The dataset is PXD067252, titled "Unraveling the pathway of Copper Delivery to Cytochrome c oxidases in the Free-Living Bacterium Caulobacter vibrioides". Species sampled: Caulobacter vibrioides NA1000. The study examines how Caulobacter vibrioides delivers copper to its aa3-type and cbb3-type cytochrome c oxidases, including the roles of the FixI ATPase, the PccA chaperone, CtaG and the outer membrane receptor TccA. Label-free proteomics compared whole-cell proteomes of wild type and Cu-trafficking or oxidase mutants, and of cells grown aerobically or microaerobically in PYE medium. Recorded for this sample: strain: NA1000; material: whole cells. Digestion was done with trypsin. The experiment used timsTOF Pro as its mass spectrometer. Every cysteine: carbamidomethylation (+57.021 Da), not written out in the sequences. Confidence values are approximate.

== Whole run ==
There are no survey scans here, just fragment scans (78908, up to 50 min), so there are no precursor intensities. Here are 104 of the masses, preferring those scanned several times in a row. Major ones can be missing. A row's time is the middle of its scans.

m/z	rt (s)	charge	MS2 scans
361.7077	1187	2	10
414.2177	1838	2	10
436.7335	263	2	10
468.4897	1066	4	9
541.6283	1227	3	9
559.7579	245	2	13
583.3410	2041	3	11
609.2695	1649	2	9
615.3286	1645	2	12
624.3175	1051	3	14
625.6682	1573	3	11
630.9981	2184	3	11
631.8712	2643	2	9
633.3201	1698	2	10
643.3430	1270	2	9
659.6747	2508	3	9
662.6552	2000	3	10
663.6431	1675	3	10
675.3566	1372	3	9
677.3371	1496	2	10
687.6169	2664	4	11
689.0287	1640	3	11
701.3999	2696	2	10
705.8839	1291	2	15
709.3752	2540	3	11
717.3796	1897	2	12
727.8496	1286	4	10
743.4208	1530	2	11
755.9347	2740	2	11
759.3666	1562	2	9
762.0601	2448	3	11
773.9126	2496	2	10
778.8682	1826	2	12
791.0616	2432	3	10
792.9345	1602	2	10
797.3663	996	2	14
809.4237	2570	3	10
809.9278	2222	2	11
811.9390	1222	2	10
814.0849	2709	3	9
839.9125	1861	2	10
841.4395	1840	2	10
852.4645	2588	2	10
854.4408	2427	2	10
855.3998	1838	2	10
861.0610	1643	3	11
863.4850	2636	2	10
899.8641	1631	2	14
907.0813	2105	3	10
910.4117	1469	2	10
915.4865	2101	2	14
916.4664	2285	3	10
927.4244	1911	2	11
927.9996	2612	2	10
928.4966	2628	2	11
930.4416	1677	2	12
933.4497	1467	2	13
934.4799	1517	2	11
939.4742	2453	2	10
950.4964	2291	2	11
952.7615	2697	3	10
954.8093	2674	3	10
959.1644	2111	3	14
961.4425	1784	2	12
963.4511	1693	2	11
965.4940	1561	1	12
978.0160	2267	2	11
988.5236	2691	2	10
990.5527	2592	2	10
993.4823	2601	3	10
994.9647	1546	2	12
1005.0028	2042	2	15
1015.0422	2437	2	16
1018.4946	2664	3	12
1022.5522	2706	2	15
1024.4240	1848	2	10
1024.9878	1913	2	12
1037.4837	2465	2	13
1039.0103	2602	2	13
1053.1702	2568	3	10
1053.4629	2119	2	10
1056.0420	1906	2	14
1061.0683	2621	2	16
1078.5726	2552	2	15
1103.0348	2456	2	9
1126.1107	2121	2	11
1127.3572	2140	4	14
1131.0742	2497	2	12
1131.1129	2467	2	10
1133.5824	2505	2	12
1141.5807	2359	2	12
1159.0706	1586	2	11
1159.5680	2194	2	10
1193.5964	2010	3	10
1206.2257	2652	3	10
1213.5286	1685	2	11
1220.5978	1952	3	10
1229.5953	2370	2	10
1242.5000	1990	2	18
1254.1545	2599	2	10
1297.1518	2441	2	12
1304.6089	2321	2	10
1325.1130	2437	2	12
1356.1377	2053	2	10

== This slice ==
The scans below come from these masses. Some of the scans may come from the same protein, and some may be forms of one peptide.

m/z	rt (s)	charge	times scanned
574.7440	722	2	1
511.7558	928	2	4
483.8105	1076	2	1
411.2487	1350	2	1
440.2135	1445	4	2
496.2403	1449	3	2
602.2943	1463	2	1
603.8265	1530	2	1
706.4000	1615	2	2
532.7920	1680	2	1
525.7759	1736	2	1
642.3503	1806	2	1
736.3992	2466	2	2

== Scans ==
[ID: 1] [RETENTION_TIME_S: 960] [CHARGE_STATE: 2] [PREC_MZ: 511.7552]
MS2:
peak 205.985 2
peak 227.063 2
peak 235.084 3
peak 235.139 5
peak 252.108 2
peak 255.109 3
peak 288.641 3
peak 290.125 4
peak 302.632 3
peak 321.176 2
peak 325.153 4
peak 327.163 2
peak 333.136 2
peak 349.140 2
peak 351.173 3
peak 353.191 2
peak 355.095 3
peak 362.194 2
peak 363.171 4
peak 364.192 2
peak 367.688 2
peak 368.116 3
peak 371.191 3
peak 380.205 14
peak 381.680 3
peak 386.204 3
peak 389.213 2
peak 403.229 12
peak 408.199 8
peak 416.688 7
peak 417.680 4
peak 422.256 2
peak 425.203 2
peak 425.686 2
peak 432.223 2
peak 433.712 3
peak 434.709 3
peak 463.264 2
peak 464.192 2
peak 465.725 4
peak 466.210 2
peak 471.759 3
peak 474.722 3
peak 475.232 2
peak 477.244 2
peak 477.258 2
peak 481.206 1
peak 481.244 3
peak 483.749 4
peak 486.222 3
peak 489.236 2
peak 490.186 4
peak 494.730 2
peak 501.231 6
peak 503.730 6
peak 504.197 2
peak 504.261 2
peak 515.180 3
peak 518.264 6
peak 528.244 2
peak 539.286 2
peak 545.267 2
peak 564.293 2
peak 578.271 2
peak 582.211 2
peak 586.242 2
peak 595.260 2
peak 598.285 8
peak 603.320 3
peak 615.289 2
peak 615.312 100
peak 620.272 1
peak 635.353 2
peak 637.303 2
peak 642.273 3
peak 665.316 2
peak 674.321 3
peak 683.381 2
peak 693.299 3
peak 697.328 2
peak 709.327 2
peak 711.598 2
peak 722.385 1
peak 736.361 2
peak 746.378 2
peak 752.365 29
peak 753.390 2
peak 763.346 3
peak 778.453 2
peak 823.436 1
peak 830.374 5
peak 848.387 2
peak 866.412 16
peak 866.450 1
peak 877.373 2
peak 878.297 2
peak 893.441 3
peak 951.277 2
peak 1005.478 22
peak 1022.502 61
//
Peaks accounted for: 403.229 -> y3+ +LDR; 518.264 -> y4+ +D; 615.312 -> y5+ +P; 752.365 -> y6+ +H; 866.412 -> y7+ +N; 433.712 -> y7++; 408.199 -> b4+; 620.272 -> b6+ +PD; 848.387 -> b8+ +LD; 386.204 -> y3-NH3+; 501.231 -> y4-NH3+; 598.285 -> y5-NH3+; 367.688 -> y6-H2O++; 425.203 -> y7-NH3++; 474.722 -> y8-NH3++; 830.374 -> b8-H2O+; 380.205 -> a4+; 1022.502 -> p+; 252.108 -> int(NH); 464.192 -> int(NHPD)
Possible peptides:
1. GVNHPDLDR (99%)
Source protein: Transcriptional regulator TipR (tipR, A0A0H3C6G9)

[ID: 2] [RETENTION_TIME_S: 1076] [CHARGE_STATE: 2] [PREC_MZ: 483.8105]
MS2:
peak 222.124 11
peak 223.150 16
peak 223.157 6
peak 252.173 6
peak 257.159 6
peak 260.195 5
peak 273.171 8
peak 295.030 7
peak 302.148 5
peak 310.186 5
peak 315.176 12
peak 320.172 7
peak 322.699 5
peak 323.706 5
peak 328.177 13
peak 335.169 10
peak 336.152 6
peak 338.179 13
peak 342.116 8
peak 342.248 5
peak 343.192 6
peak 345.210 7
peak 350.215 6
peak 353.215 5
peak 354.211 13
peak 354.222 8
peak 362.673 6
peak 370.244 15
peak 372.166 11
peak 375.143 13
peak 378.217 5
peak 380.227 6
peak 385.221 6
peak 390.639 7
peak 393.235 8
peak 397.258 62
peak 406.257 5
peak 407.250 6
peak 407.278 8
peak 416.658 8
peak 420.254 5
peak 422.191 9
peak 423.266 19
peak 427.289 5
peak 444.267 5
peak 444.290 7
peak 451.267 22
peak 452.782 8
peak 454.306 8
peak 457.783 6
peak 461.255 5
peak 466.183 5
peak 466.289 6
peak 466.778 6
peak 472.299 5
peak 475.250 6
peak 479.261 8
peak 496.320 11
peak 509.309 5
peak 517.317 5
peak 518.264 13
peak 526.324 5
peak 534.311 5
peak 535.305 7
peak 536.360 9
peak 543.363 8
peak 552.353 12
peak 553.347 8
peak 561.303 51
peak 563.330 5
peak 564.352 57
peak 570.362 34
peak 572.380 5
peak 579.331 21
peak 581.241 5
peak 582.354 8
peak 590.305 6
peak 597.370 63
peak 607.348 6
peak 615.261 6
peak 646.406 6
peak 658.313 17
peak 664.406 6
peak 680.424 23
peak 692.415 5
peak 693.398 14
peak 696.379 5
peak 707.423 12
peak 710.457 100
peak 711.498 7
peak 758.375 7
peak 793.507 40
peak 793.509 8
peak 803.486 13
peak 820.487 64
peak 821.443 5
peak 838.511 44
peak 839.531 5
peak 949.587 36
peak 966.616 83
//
Peaks accounted for: 260.195 -> y2+ +LK; 397.258 -> y3+ +H; 496.320 -> y4+ +V; 597.370 -> y5+ +T; 710.457 -> y6+ +L; 838.511 -> y7+ +Q; 257.159 -> b2+ +KQ; 370.244 -> b3+ +L; 570.362 -> b5+ +TV; 707.423 -> b6+ +H; 354.211 -> b6++; 380.227 -> y3-NH3+; 353.215 -> b3-NH3+; 552.353 -> b5-H2O+; 345.210 -> b6-H2O++; 803.486 -> b7-NH3+; 342.248 -> a3+; 320.172 -> int(TVH-H2O); 338.179 -> int(TVH); 350.215 -> int(VHL); 451.267 -> int(LTVH)
Possible peptides:
1. KQLTVHLK (99%)
Source protein: ABC transporter ATP-binding protein (CCNA_03483, A0A0H3CCD9)

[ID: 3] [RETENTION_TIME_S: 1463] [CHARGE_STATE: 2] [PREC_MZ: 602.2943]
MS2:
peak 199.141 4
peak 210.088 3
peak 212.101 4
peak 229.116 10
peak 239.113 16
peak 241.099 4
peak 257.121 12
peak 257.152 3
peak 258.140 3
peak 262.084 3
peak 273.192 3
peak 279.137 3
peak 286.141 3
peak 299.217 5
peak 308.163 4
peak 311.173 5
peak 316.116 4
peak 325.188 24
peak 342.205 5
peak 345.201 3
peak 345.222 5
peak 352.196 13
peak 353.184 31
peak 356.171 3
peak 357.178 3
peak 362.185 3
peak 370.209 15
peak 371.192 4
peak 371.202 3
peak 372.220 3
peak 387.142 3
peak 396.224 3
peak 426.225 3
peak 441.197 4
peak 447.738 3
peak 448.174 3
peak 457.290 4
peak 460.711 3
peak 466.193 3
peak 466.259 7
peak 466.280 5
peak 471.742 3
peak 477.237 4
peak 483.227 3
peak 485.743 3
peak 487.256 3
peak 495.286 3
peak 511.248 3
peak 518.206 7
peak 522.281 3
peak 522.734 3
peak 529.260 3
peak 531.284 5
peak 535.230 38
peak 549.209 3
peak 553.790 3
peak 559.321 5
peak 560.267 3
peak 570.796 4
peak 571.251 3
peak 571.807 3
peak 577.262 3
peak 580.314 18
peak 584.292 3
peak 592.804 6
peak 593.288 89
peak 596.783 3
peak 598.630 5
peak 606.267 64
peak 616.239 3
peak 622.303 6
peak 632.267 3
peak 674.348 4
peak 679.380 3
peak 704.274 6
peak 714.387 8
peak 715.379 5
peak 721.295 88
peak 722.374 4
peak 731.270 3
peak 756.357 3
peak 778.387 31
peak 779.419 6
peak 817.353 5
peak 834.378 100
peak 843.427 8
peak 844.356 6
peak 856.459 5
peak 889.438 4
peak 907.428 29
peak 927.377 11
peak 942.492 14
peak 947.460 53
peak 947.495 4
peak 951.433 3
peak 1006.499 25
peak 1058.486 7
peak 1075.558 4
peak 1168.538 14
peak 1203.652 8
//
Peaks accounted for: 535.230 -> y4+; 606.267 -> y5+ +A; 721.295 -> y6+ +D; 834.378 -> y7+ +L; 947.460 -> y8+ +I; 370.209 -> b3+ +QQI; 518.206 -> y4-NH3+; 704.274 -> y6-NH3+; 817.353 -> y7-NH3+; 1058.486 -> y9-NH3+; 529.260 -> y9-H2O++; 239.113 -> b2-H2O+; 352.196 -> b3-H2O+; 353.184 -> b3-NH3+; 580.314 -> b5-H2O+; 593.288 -> p-H2O++; 342.205 -> int(ILD); 371.192 -> int(LDAA)
Possible peptides:
1. QQILDAACER (99%)
Source protein: Transcriptional regulator TipR (tipR, A0A0H3C6G9)
Likely interfering peptide: VVVEGVNM(+15.99)VSR (2+), giving 622.303 -> y5+; 778.387 -> y7+; 907.428 -> y8+; 1006.499 -> y9+

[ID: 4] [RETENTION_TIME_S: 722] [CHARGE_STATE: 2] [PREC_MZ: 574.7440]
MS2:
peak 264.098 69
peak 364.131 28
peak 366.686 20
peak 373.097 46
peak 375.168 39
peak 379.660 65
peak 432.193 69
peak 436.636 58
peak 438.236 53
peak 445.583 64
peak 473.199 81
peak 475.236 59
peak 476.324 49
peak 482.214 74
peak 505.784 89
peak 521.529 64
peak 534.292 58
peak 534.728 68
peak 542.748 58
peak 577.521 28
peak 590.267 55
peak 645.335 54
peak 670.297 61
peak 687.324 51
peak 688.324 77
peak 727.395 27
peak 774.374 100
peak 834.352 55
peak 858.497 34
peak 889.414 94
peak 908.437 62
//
Peaks accounted for: 475.236 -> y3+ +HYR; 590.267 -> y4+ +D; 687.324 -> y5+ +P; 834.352 -> y6+ +M(+15.99); 670.297 -> y5-NH3+; 473.199 -> y7-NH3++; 542.748 -> p-CH4SO++
Possible peptides:
1. ADQM(+15.99)PDHYR (99%)
Source protein: GTPase Der (der, A0A0H3CA55)

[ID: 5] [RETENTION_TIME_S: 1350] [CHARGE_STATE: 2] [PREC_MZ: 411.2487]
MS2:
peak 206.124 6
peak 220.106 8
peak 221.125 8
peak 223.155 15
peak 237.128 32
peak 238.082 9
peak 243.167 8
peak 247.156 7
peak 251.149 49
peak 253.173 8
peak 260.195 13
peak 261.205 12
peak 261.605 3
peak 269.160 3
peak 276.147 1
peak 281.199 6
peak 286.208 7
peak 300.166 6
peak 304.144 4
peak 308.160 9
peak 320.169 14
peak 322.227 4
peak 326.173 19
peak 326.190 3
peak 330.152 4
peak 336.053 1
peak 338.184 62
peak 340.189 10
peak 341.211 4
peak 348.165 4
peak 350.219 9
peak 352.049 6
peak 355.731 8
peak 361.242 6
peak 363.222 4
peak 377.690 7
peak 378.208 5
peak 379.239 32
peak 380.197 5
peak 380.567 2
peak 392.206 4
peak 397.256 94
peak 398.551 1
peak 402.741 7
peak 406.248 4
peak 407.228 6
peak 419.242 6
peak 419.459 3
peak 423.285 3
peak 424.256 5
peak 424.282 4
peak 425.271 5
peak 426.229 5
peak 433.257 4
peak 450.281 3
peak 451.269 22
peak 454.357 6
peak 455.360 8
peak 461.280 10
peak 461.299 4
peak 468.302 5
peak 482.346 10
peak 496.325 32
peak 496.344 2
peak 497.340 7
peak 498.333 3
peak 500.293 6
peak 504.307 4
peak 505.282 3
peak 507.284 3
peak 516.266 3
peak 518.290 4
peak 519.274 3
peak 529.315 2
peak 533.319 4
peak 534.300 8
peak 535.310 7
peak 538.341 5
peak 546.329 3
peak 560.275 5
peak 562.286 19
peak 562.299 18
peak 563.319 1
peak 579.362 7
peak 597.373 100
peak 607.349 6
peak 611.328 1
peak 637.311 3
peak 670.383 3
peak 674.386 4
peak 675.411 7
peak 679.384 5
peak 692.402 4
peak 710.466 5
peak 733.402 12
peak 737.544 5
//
Against scan 2, the neutral mass is about 145.12 Da lighter. The peaks in common include that scan's y2+, y3+, y4+ and y5+. Shifted by that mass: scan 2's b6+ to 562.299 (b5+ here).
Peaks accounted for: 260.195 -> y2+ +LK; 397.256 -> y3+ +H; 496.325 -> y4+ +V; 597.373 -> y5+ +T; 355.731 -> y6++ +L; 326.173 -> b3+ +(-17.03)-QLT; 562.299 -> b5+ +VH; 579.362 -> y5-H2O+; 308.160 -> b3-H2O+; 407.228 -> b4-H2O+; 320.169 -> int(TVH-H2O); 338.184 -> int(TVH); 350.219 -> int(VHL); 451.269 -> int(LTVH)
Possible peptides:
1. (-17.03)-QLTVHLK (99%)
Source protein: ABC transporter ATP-binding protein (CCNA_03483, A0A0H3CCD9)

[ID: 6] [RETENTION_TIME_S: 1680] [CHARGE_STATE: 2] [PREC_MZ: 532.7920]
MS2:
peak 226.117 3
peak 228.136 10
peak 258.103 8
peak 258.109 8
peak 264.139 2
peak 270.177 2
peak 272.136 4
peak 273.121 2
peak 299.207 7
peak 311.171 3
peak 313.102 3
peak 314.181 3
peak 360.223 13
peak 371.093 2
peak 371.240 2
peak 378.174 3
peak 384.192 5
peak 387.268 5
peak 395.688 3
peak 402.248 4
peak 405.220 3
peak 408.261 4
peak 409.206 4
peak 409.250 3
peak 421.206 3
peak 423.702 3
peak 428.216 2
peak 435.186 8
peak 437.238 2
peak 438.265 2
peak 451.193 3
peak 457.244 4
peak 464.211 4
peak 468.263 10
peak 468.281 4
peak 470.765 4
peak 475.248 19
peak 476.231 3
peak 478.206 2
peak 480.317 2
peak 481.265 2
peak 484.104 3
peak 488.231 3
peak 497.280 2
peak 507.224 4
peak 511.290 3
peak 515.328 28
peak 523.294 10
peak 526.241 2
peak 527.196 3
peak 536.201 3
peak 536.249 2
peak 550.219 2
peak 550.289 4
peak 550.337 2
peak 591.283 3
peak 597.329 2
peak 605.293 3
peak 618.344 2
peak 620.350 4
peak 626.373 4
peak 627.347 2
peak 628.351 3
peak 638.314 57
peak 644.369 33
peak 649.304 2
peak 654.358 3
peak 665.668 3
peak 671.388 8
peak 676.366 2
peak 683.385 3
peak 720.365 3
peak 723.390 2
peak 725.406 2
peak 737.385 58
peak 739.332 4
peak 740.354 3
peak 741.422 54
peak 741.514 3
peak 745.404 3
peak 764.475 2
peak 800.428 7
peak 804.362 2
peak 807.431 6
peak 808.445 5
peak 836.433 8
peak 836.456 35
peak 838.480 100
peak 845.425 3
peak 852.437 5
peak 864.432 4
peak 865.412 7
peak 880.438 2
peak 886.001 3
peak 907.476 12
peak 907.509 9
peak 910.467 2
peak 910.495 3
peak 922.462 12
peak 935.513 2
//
Peaks accounted for: 402.248 -> y3+ +LNR; 515.328 -> y4+ +L; 644.369 -> y5+ +E; 741.422 -> y6+ +P; 838.480 -> y7+ +P; 935.513 -> y8+ +P; 468.263 -> y8++; 421.206 -> b4+; 272.136 -> y2-NH3+; 626.373 -> y5-H2O+; 627.347 -> y5-NH3+; 314.181 -> y5-NH3++; 437.238 -> int(PPEL)
Possible peptides:
1. EPPPELLNR (90%)
Source protein: Uncharacterized protein (CCNA_01717, A0A0H3C8N0)

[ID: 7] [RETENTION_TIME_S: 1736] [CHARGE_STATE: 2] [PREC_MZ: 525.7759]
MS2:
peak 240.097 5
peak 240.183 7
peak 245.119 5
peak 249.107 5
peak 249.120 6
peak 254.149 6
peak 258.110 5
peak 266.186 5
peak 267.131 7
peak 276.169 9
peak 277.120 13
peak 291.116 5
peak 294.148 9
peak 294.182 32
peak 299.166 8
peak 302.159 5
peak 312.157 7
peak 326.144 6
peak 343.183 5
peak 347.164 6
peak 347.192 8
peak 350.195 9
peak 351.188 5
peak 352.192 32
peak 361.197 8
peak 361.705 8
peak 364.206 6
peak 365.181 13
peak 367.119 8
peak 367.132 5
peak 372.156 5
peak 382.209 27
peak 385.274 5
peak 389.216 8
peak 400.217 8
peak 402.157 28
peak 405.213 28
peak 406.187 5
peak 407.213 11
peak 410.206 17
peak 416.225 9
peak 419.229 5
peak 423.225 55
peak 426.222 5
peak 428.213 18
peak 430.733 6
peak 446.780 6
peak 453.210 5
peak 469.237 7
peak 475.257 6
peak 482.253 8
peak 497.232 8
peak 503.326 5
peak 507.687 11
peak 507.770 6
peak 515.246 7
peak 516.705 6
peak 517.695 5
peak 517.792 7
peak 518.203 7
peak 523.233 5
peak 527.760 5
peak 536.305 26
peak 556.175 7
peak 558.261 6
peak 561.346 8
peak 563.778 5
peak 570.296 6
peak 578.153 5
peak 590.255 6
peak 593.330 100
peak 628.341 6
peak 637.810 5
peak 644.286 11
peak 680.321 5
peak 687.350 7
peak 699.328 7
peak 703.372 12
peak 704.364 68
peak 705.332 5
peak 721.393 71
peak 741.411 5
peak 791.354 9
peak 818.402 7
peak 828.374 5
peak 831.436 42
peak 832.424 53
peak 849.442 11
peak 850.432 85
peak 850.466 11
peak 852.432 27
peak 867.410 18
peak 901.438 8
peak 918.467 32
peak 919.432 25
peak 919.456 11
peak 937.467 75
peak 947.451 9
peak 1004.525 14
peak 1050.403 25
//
Peaks accounted for: 294.182 -> y2+ +FK; 423.225 -> y3+ +E; 536.305 -> y4+ +I; 593.330 -> y5+ +G; 721.393 -> y6+ +Q; 361.197 -> y6++; 850.432 -> y7+ +E; 937.467 -> y8+ +S; 469.237 -> y8++; 515.246 -> b5+; 628.341 -> b6+ +I; 276.169 -> y2-H2O+; 405.213 -> y3-H2O+; 703.372 -> y6-H2O+; 704.364 -> y6-NH3+; 352.192 -> y6-H2O++; 832.424 -> y7-H2O+; 919.456 -> y8-H2O+; 312.157 -> b3-H2O+; 497.232 -> b5-H2O+; 240.097 -> int(EQ-H2O); 258.110 -> int(EQ); 277.120 -> int(EF); 428.213 -> int(EQGI)
Possible peptides:
1. LSEQGIEFK (99%)
Source protein: ABC transporter ATP-binding protein (CCNA_03483, A0A0H3CCD9)

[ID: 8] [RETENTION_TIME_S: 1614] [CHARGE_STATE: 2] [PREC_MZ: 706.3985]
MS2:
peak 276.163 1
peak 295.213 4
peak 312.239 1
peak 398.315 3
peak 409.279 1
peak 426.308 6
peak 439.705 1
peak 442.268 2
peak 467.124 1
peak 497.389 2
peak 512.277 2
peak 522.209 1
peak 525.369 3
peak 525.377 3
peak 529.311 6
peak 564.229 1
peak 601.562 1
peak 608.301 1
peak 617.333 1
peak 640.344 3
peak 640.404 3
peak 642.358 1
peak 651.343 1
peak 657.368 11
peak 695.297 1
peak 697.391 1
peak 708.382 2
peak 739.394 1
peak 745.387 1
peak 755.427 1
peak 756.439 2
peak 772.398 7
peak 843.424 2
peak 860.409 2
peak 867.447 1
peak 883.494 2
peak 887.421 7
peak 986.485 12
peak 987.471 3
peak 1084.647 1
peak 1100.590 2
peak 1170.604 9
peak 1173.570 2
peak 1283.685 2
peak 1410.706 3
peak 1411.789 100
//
Peaks accounted for: 276.163 -> y2+ +TR; 529.311 -> y5+ +PGV; 657.368 -> y6+ +Q; 772.398 -> y7+ +D; 887.421 -> y8+ +D; 986.485 -> y9+ +V; 1170.604 -> y11+ +AI; 1283.685 -> y12+ +L; 642.358 -> y12++; 426.308 -> b4+; 525.377 -> b5+ +V; 640.404 -> b6+ +D; 755.427 -> b7+ +D; 883.494 -> b8+ +Q; 512.277 -> y5-NH3+; 640.344 -> y6-NH3+; 295.213 -> b3-H2O+; 409.279 -> b4-NH3+; 398.315 -> a4+; 697.391 -> p-H2O++; 1411.789 -> p+
Possible peptides:
1. KLAIVDDQPGVTR (99%)
Source protein: GTPase Der (der, A0A0H3CA55)

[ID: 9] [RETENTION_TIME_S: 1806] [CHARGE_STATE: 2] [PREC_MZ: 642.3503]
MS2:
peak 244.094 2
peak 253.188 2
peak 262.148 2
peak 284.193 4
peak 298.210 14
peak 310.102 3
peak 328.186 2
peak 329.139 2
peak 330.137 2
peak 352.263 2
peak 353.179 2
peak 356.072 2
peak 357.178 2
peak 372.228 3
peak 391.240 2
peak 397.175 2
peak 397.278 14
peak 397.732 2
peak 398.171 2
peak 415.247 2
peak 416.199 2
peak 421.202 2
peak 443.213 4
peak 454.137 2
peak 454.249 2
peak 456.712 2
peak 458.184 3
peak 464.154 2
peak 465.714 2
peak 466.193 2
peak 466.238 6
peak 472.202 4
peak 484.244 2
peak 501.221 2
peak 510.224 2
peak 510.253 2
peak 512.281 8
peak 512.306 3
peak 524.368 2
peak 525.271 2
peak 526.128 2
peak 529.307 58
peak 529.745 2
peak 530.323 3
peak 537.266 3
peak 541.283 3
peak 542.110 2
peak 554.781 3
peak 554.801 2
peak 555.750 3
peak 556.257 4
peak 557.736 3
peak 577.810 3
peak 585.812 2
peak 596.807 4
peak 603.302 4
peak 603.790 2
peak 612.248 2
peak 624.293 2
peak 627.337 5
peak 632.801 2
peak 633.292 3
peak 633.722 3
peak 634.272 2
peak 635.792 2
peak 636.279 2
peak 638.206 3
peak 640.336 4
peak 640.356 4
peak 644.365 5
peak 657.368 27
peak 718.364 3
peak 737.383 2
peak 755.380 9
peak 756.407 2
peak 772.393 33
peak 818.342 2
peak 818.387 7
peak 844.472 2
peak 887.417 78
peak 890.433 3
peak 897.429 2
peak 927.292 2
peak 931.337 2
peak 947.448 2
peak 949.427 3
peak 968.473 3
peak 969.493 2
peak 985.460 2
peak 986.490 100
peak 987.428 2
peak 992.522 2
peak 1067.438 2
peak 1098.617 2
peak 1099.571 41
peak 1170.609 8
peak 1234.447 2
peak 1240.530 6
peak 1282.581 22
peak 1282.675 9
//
Compared with scan 8, this peptide measures about 128.10 Da lighter. The peaks in common include scan 8's y5+, y6+, y7+, y8+, y9+ and y11+. Shifted by that mass: scan 8's b4+ to 298.210 (b3+ here), b5+ to 397.278 (b4+ here), b6+ to 512.306 (b5+ here), b7+ to 627.337 (b6+ here), b8+ to 755.380 (b7+ here).
Peaks accounted for: 529.307 -> y5+; 657.368 -> y6+ +Q; 772.393 -> y7+ +D; 887.417 -> y8+ +D; 986.490 -> y9+ +V; 1099.571 -> y10+ +I; 1170.609 -> y11+ +A; 585.812 -> y11++; 298.210 -> b3+ +LAI; 397.278 -> b4+ +V; 512.306 -> b5+ +D; 627.337 -> b6+ +D; 755.380 -> b7+ +Q; 512.281 -> y5-NH3+; 640.336 -> y6-NH3+; 968.473 -> y9-H2O+; 541.283 -> y10-H2O++; 737.383 -> b7-H2O+; 244.094 -> int(DQ); 328.186 -> int(IVD); 443.213 -> int(IVDD); 458.184 -> int(VDDQ)
Possible peptides:
1. LAIVDDQPGVTR (99%)
Source protein: GTPase Der (der, A0A0H3CA55)

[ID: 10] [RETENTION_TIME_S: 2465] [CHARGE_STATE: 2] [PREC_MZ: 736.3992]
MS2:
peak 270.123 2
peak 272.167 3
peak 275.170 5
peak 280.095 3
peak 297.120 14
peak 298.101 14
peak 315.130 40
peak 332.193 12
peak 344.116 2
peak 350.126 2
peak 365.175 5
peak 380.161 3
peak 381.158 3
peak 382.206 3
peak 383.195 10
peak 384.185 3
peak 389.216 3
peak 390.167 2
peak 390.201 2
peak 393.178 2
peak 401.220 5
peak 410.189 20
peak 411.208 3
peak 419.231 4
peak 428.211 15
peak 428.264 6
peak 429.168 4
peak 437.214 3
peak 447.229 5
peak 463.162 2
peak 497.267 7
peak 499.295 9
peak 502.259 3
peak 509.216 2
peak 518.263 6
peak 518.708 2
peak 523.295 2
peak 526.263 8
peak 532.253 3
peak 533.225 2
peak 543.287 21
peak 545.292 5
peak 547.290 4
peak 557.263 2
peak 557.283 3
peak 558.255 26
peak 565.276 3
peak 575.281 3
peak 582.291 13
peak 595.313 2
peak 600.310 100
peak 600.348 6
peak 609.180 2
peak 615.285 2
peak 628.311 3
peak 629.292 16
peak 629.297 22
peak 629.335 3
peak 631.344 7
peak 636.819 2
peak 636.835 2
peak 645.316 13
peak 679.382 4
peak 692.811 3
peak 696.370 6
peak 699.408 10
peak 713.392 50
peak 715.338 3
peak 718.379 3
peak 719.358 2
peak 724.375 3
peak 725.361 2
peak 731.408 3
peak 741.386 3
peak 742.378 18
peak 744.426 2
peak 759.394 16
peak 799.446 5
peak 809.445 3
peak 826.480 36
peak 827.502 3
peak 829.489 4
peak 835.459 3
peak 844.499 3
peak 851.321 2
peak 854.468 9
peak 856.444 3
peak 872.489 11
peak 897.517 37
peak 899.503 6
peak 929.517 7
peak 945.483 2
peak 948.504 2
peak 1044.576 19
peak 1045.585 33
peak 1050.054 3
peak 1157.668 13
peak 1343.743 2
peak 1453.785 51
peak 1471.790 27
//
Peaks accounted for: 275.170 -> y3+ +AGK; 332.193 -> y4+ +G; 543.287 -> y6+ +PN; 600.310 -> y7+ +G; 713.392 -> y8+ +L; 826.480 -> y9+ +L; 897.517 -> y10+ +A; 1044.576 -> y11+ +F; 1157.668 -> y12+ +I; 1343.743 -> y14+ +GE; 315.130 -> b3+ +QGE; 428.211 -> b4+ +I; 575.281 -> b5+ +F; 759.394 -> b7+ +AL; 872.489 -> b8+ +L; 929.517 -> b9+ +G; 526.263 -> y6-NH3+; 696.370 -> y8-NH3+; 809.445 -> y9-NH3+; 297.120 -> b3-H2O+; 298.101 -> b3-NH3+; 557.263 -> b5-H2O+; 558.255 -> b5-NH3+; 628.311 -> b6-H2O+; 629.292 -> b6-NH3+; 741.386 -> b7-H2O+; 742.378 -> b7-NH3+; 854.468 -> b8-H2O+; 547.290 -> a5+; 731.408 -> a7+; 1471.790 -> p+; 382.206 -> int(LGPN); 390.201 -> int(EIF)
Possible peptides:
1. QGEIFALLGPNGAGK (99%)
Source protein: ABC transporter ATP-binding protein (CCNA_03483, A0A0H3CCD9)

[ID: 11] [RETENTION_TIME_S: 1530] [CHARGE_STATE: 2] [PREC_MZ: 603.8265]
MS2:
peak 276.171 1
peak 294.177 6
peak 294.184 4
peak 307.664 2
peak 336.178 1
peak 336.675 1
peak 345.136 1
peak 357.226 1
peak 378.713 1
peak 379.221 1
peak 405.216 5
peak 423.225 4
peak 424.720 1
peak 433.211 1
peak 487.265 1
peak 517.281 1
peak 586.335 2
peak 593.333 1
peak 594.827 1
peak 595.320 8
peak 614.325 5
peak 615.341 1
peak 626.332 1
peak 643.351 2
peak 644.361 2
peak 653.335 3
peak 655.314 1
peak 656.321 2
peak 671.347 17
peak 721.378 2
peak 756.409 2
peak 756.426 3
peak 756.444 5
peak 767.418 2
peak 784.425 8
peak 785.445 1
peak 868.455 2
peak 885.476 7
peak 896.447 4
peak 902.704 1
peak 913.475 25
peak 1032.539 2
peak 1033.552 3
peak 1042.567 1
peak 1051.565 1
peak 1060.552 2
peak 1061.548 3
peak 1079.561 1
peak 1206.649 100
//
Relative to scan 7, this peptide measures about 156.10 Da heavier. Shared peaks include scan 7's y2+, y3+, y5+ and y6+. Shifted by that mass: that scan's b5+ to 671.347 (b6+ here), b6+ to 784.425 (b7+ here).
Peaks accounted for: 294.184 -> y2+ +FK; 423.225 -> y3+ +E; 593.333 -> y5+ +GI; 721.378 -> y6+ +Q; 357.226 -> b3+ +RLS; 614.325 -> b5+ +EQ; 307.664 -> b5++; 671.347 -> b6+ +G; 336.178 -> b6++; 784.425 -> b7+ +I; 913.475 -> b8+ +E; 1060.552 -> b9+ +F; 276.171 -> y2-H2O+; 405.216 -> y3-H2O+; 1032.539 -> y9-H2O+; 653.335 -> b6-H2O+; 767.418 -> b7-NH3+; 896.447 -> b8-NH3+; 586.335 -> a5+; 643.351 -> a6+; 885.476 -> a8+; 594.827 -> p-H2O++; 595.320 -> p-NH3++; 1206.649 -> p+; 1061.548 -> b9+ isotope
Possible peptides:
1. RLSEQGIEFK (99%)
Source protein: ABC transporter ATP-binding protein (CCNA_03483, A0A0H3CCD9)

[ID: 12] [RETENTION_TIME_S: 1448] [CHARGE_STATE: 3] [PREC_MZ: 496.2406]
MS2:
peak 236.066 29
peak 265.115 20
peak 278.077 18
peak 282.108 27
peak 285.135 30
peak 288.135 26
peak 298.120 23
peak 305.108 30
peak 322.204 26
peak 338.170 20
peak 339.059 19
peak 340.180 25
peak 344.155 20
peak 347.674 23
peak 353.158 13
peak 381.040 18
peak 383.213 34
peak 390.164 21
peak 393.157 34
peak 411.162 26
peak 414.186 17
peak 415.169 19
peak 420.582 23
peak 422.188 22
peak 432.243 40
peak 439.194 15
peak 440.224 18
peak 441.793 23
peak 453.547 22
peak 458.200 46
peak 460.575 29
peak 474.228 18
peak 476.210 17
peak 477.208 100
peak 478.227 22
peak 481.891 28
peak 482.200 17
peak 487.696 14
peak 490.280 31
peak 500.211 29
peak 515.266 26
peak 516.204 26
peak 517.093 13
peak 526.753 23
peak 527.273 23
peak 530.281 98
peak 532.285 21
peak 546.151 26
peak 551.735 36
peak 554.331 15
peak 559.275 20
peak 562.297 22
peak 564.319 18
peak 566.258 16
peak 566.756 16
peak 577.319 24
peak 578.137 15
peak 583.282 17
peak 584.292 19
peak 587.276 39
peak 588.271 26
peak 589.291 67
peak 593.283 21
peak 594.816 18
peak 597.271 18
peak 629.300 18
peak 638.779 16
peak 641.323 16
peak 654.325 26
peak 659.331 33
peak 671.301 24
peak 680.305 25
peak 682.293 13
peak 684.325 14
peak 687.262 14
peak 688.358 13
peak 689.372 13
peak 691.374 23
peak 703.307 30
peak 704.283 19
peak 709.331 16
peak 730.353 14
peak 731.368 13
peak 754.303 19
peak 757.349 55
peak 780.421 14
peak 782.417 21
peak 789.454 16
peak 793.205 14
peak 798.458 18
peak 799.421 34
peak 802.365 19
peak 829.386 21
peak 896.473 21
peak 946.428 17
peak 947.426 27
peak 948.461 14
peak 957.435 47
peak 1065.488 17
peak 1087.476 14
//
Peaks accounted for: 383.213 -> y3+ +HAR; 530.281 -> y4+ +F; 659.331 -> y5+ +E; 730.353 -> y6+ +A; 946.428 -> y8+ +SE; 566.756 -> y9++ +W; 757.349 -> b6+; 957.435 -> b8+ +AE; 641.323 -> y5-H2O+; 671.301 -> y11-NH3++; 338.170 -> b3-NH3+; 1087.476 -> b9-NH3+
Possible peptides:
1. KPEWSEAEFHAR (99%)
Source protein: Transcriptional regulator TipR (tipR, A0A0H3C6G9)

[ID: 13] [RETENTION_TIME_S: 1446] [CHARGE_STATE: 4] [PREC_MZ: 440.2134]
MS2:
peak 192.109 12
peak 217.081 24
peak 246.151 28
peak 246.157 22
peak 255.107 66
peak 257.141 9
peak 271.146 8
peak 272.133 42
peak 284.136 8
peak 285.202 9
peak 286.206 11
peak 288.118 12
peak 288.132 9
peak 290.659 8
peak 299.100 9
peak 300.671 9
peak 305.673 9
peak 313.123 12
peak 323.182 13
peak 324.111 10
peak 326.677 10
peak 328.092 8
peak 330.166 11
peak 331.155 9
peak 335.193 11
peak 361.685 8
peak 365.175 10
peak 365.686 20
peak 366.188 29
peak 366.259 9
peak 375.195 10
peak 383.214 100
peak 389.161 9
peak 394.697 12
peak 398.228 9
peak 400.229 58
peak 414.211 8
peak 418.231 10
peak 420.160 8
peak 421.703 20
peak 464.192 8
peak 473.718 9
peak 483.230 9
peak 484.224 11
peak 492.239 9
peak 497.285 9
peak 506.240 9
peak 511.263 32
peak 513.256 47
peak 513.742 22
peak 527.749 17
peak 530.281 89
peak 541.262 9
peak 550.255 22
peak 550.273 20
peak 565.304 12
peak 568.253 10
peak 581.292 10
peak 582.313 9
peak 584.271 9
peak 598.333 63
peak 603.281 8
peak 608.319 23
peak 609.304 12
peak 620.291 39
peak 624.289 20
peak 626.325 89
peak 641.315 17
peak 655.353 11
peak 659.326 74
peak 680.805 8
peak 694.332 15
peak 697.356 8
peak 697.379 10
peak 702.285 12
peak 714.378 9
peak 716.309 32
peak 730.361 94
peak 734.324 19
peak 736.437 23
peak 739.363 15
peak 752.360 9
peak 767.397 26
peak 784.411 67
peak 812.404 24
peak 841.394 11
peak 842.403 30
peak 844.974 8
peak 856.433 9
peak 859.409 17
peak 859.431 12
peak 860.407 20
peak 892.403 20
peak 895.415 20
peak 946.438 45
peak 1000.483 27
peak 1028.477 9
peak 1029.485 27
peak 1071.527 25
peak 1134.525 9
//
Against scan 12, this peptide measures about 271.12 Da heavier. The peaks in common include that scan's y3+, y4+, y5+, y6+ and y8+. Shifted by that mass: that scan's b6+ to 1028.477 (b8+ here).
Peaks accounted for: 246.157 -> y2+ +AR; 383.214 -> y3+ +H; 192.109 -> y3++; 530.281 -> y4+ +F; 659.326 -> y5+ +E; 330.166 -> y5++; 730.361 -> y6+ +A; 365.686 -> y6++; 859.409 -> y7+ +E; 946.438 -> y8+ +S; 473.718 -> y8++; 272.133 -> b2+ +DR; 400.229 -> b3+ +K; 497.285 -> b4+ +P; 626.325 -> b5+ +E; 812.404 -> b6+ +W; 1028.477 -> b8+ +SE; 550.255 -> b9++ +A; 366.188 -> y3-NH3+; 513.256 -> y4-NH3+; 641.315 -> y5-H2O+; 841.394 -> y7-H2O+; 255.107 -> b2-NH3+; 608.319 -> b5-H2O+; 609.304 -> b5-NH3+; 541.262 -> b9-H2O++; 598.333 -> a5+; 784.411 -> a6+; 1000.483 -> a8+; 217.081 -> int(SE); 285.202 -> int(RK); 288.118 -> int(SEA)
Possible peptides:
1. DRKPEWSEAEFHAR (99%)
Source protein: Transcriptional regulator TipR (tipR, A0A0H3C6G9)

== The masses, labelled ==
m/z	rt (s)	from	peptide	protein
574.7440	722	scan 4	ADQM(+15.99)PDHYR	der
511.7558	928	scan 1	GVNHPDLDR	tipR
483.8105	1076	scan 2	KQLTVHLK	ABC transporter ATP-binding protein (A0A0H3CCD9)
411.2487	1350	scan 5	(-17.03)-QLTVHLK	ABC transporter ATP-binding protein (A0A0H3CCD9)
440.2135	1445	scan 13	DRKPEWSEAEFHAR	tipR
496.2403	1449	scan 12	KPEWSEAEFHAR	tipR
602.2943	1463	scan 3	QQILDAACER	tipR
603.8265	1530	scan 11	RLSEQGIEFK	ABC transporter ATP-binding protein (A0A0H3CCD9)
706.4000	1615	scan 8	KLAIVDDQPGVTR	der
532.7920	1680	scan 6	EPPPELLNR	Uncharacterized protein (A0A0H3C8N0)
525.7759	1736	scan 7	LSEQGIEFK	ABC transporter ATP-binding protein (A0A0H3CCD9)
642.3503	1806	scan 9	LAIVDDQPGVTR	der
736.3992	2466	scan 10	QGEIFALLGPNGAGK	ABC transporter ATP-binding protein (A0A0H3CCD9)

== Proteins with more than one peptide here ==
- Scans 1, 3, 12 and 13: 4 peptides of Transcriptional regulator TipR (tipR, A0A0H3C6G9). These scans cover residues 23-32, 152-165 and 180-188 of its 204 residues.
- Scans 2, 5, 7, 10 and 11: 5 peptides of ABC transporter ATP-binding protein (CCNA_03483, A0A0H3CCD9). These scans cover residues 36-50, 234-241 and 284-293 of its 314 residues.
- Scans 4, 8 and 9: 3 peptides of GTPase Der (der, A0A0H3CA55). These scans cover residues 26-38 and 405-413 of its 588 residues.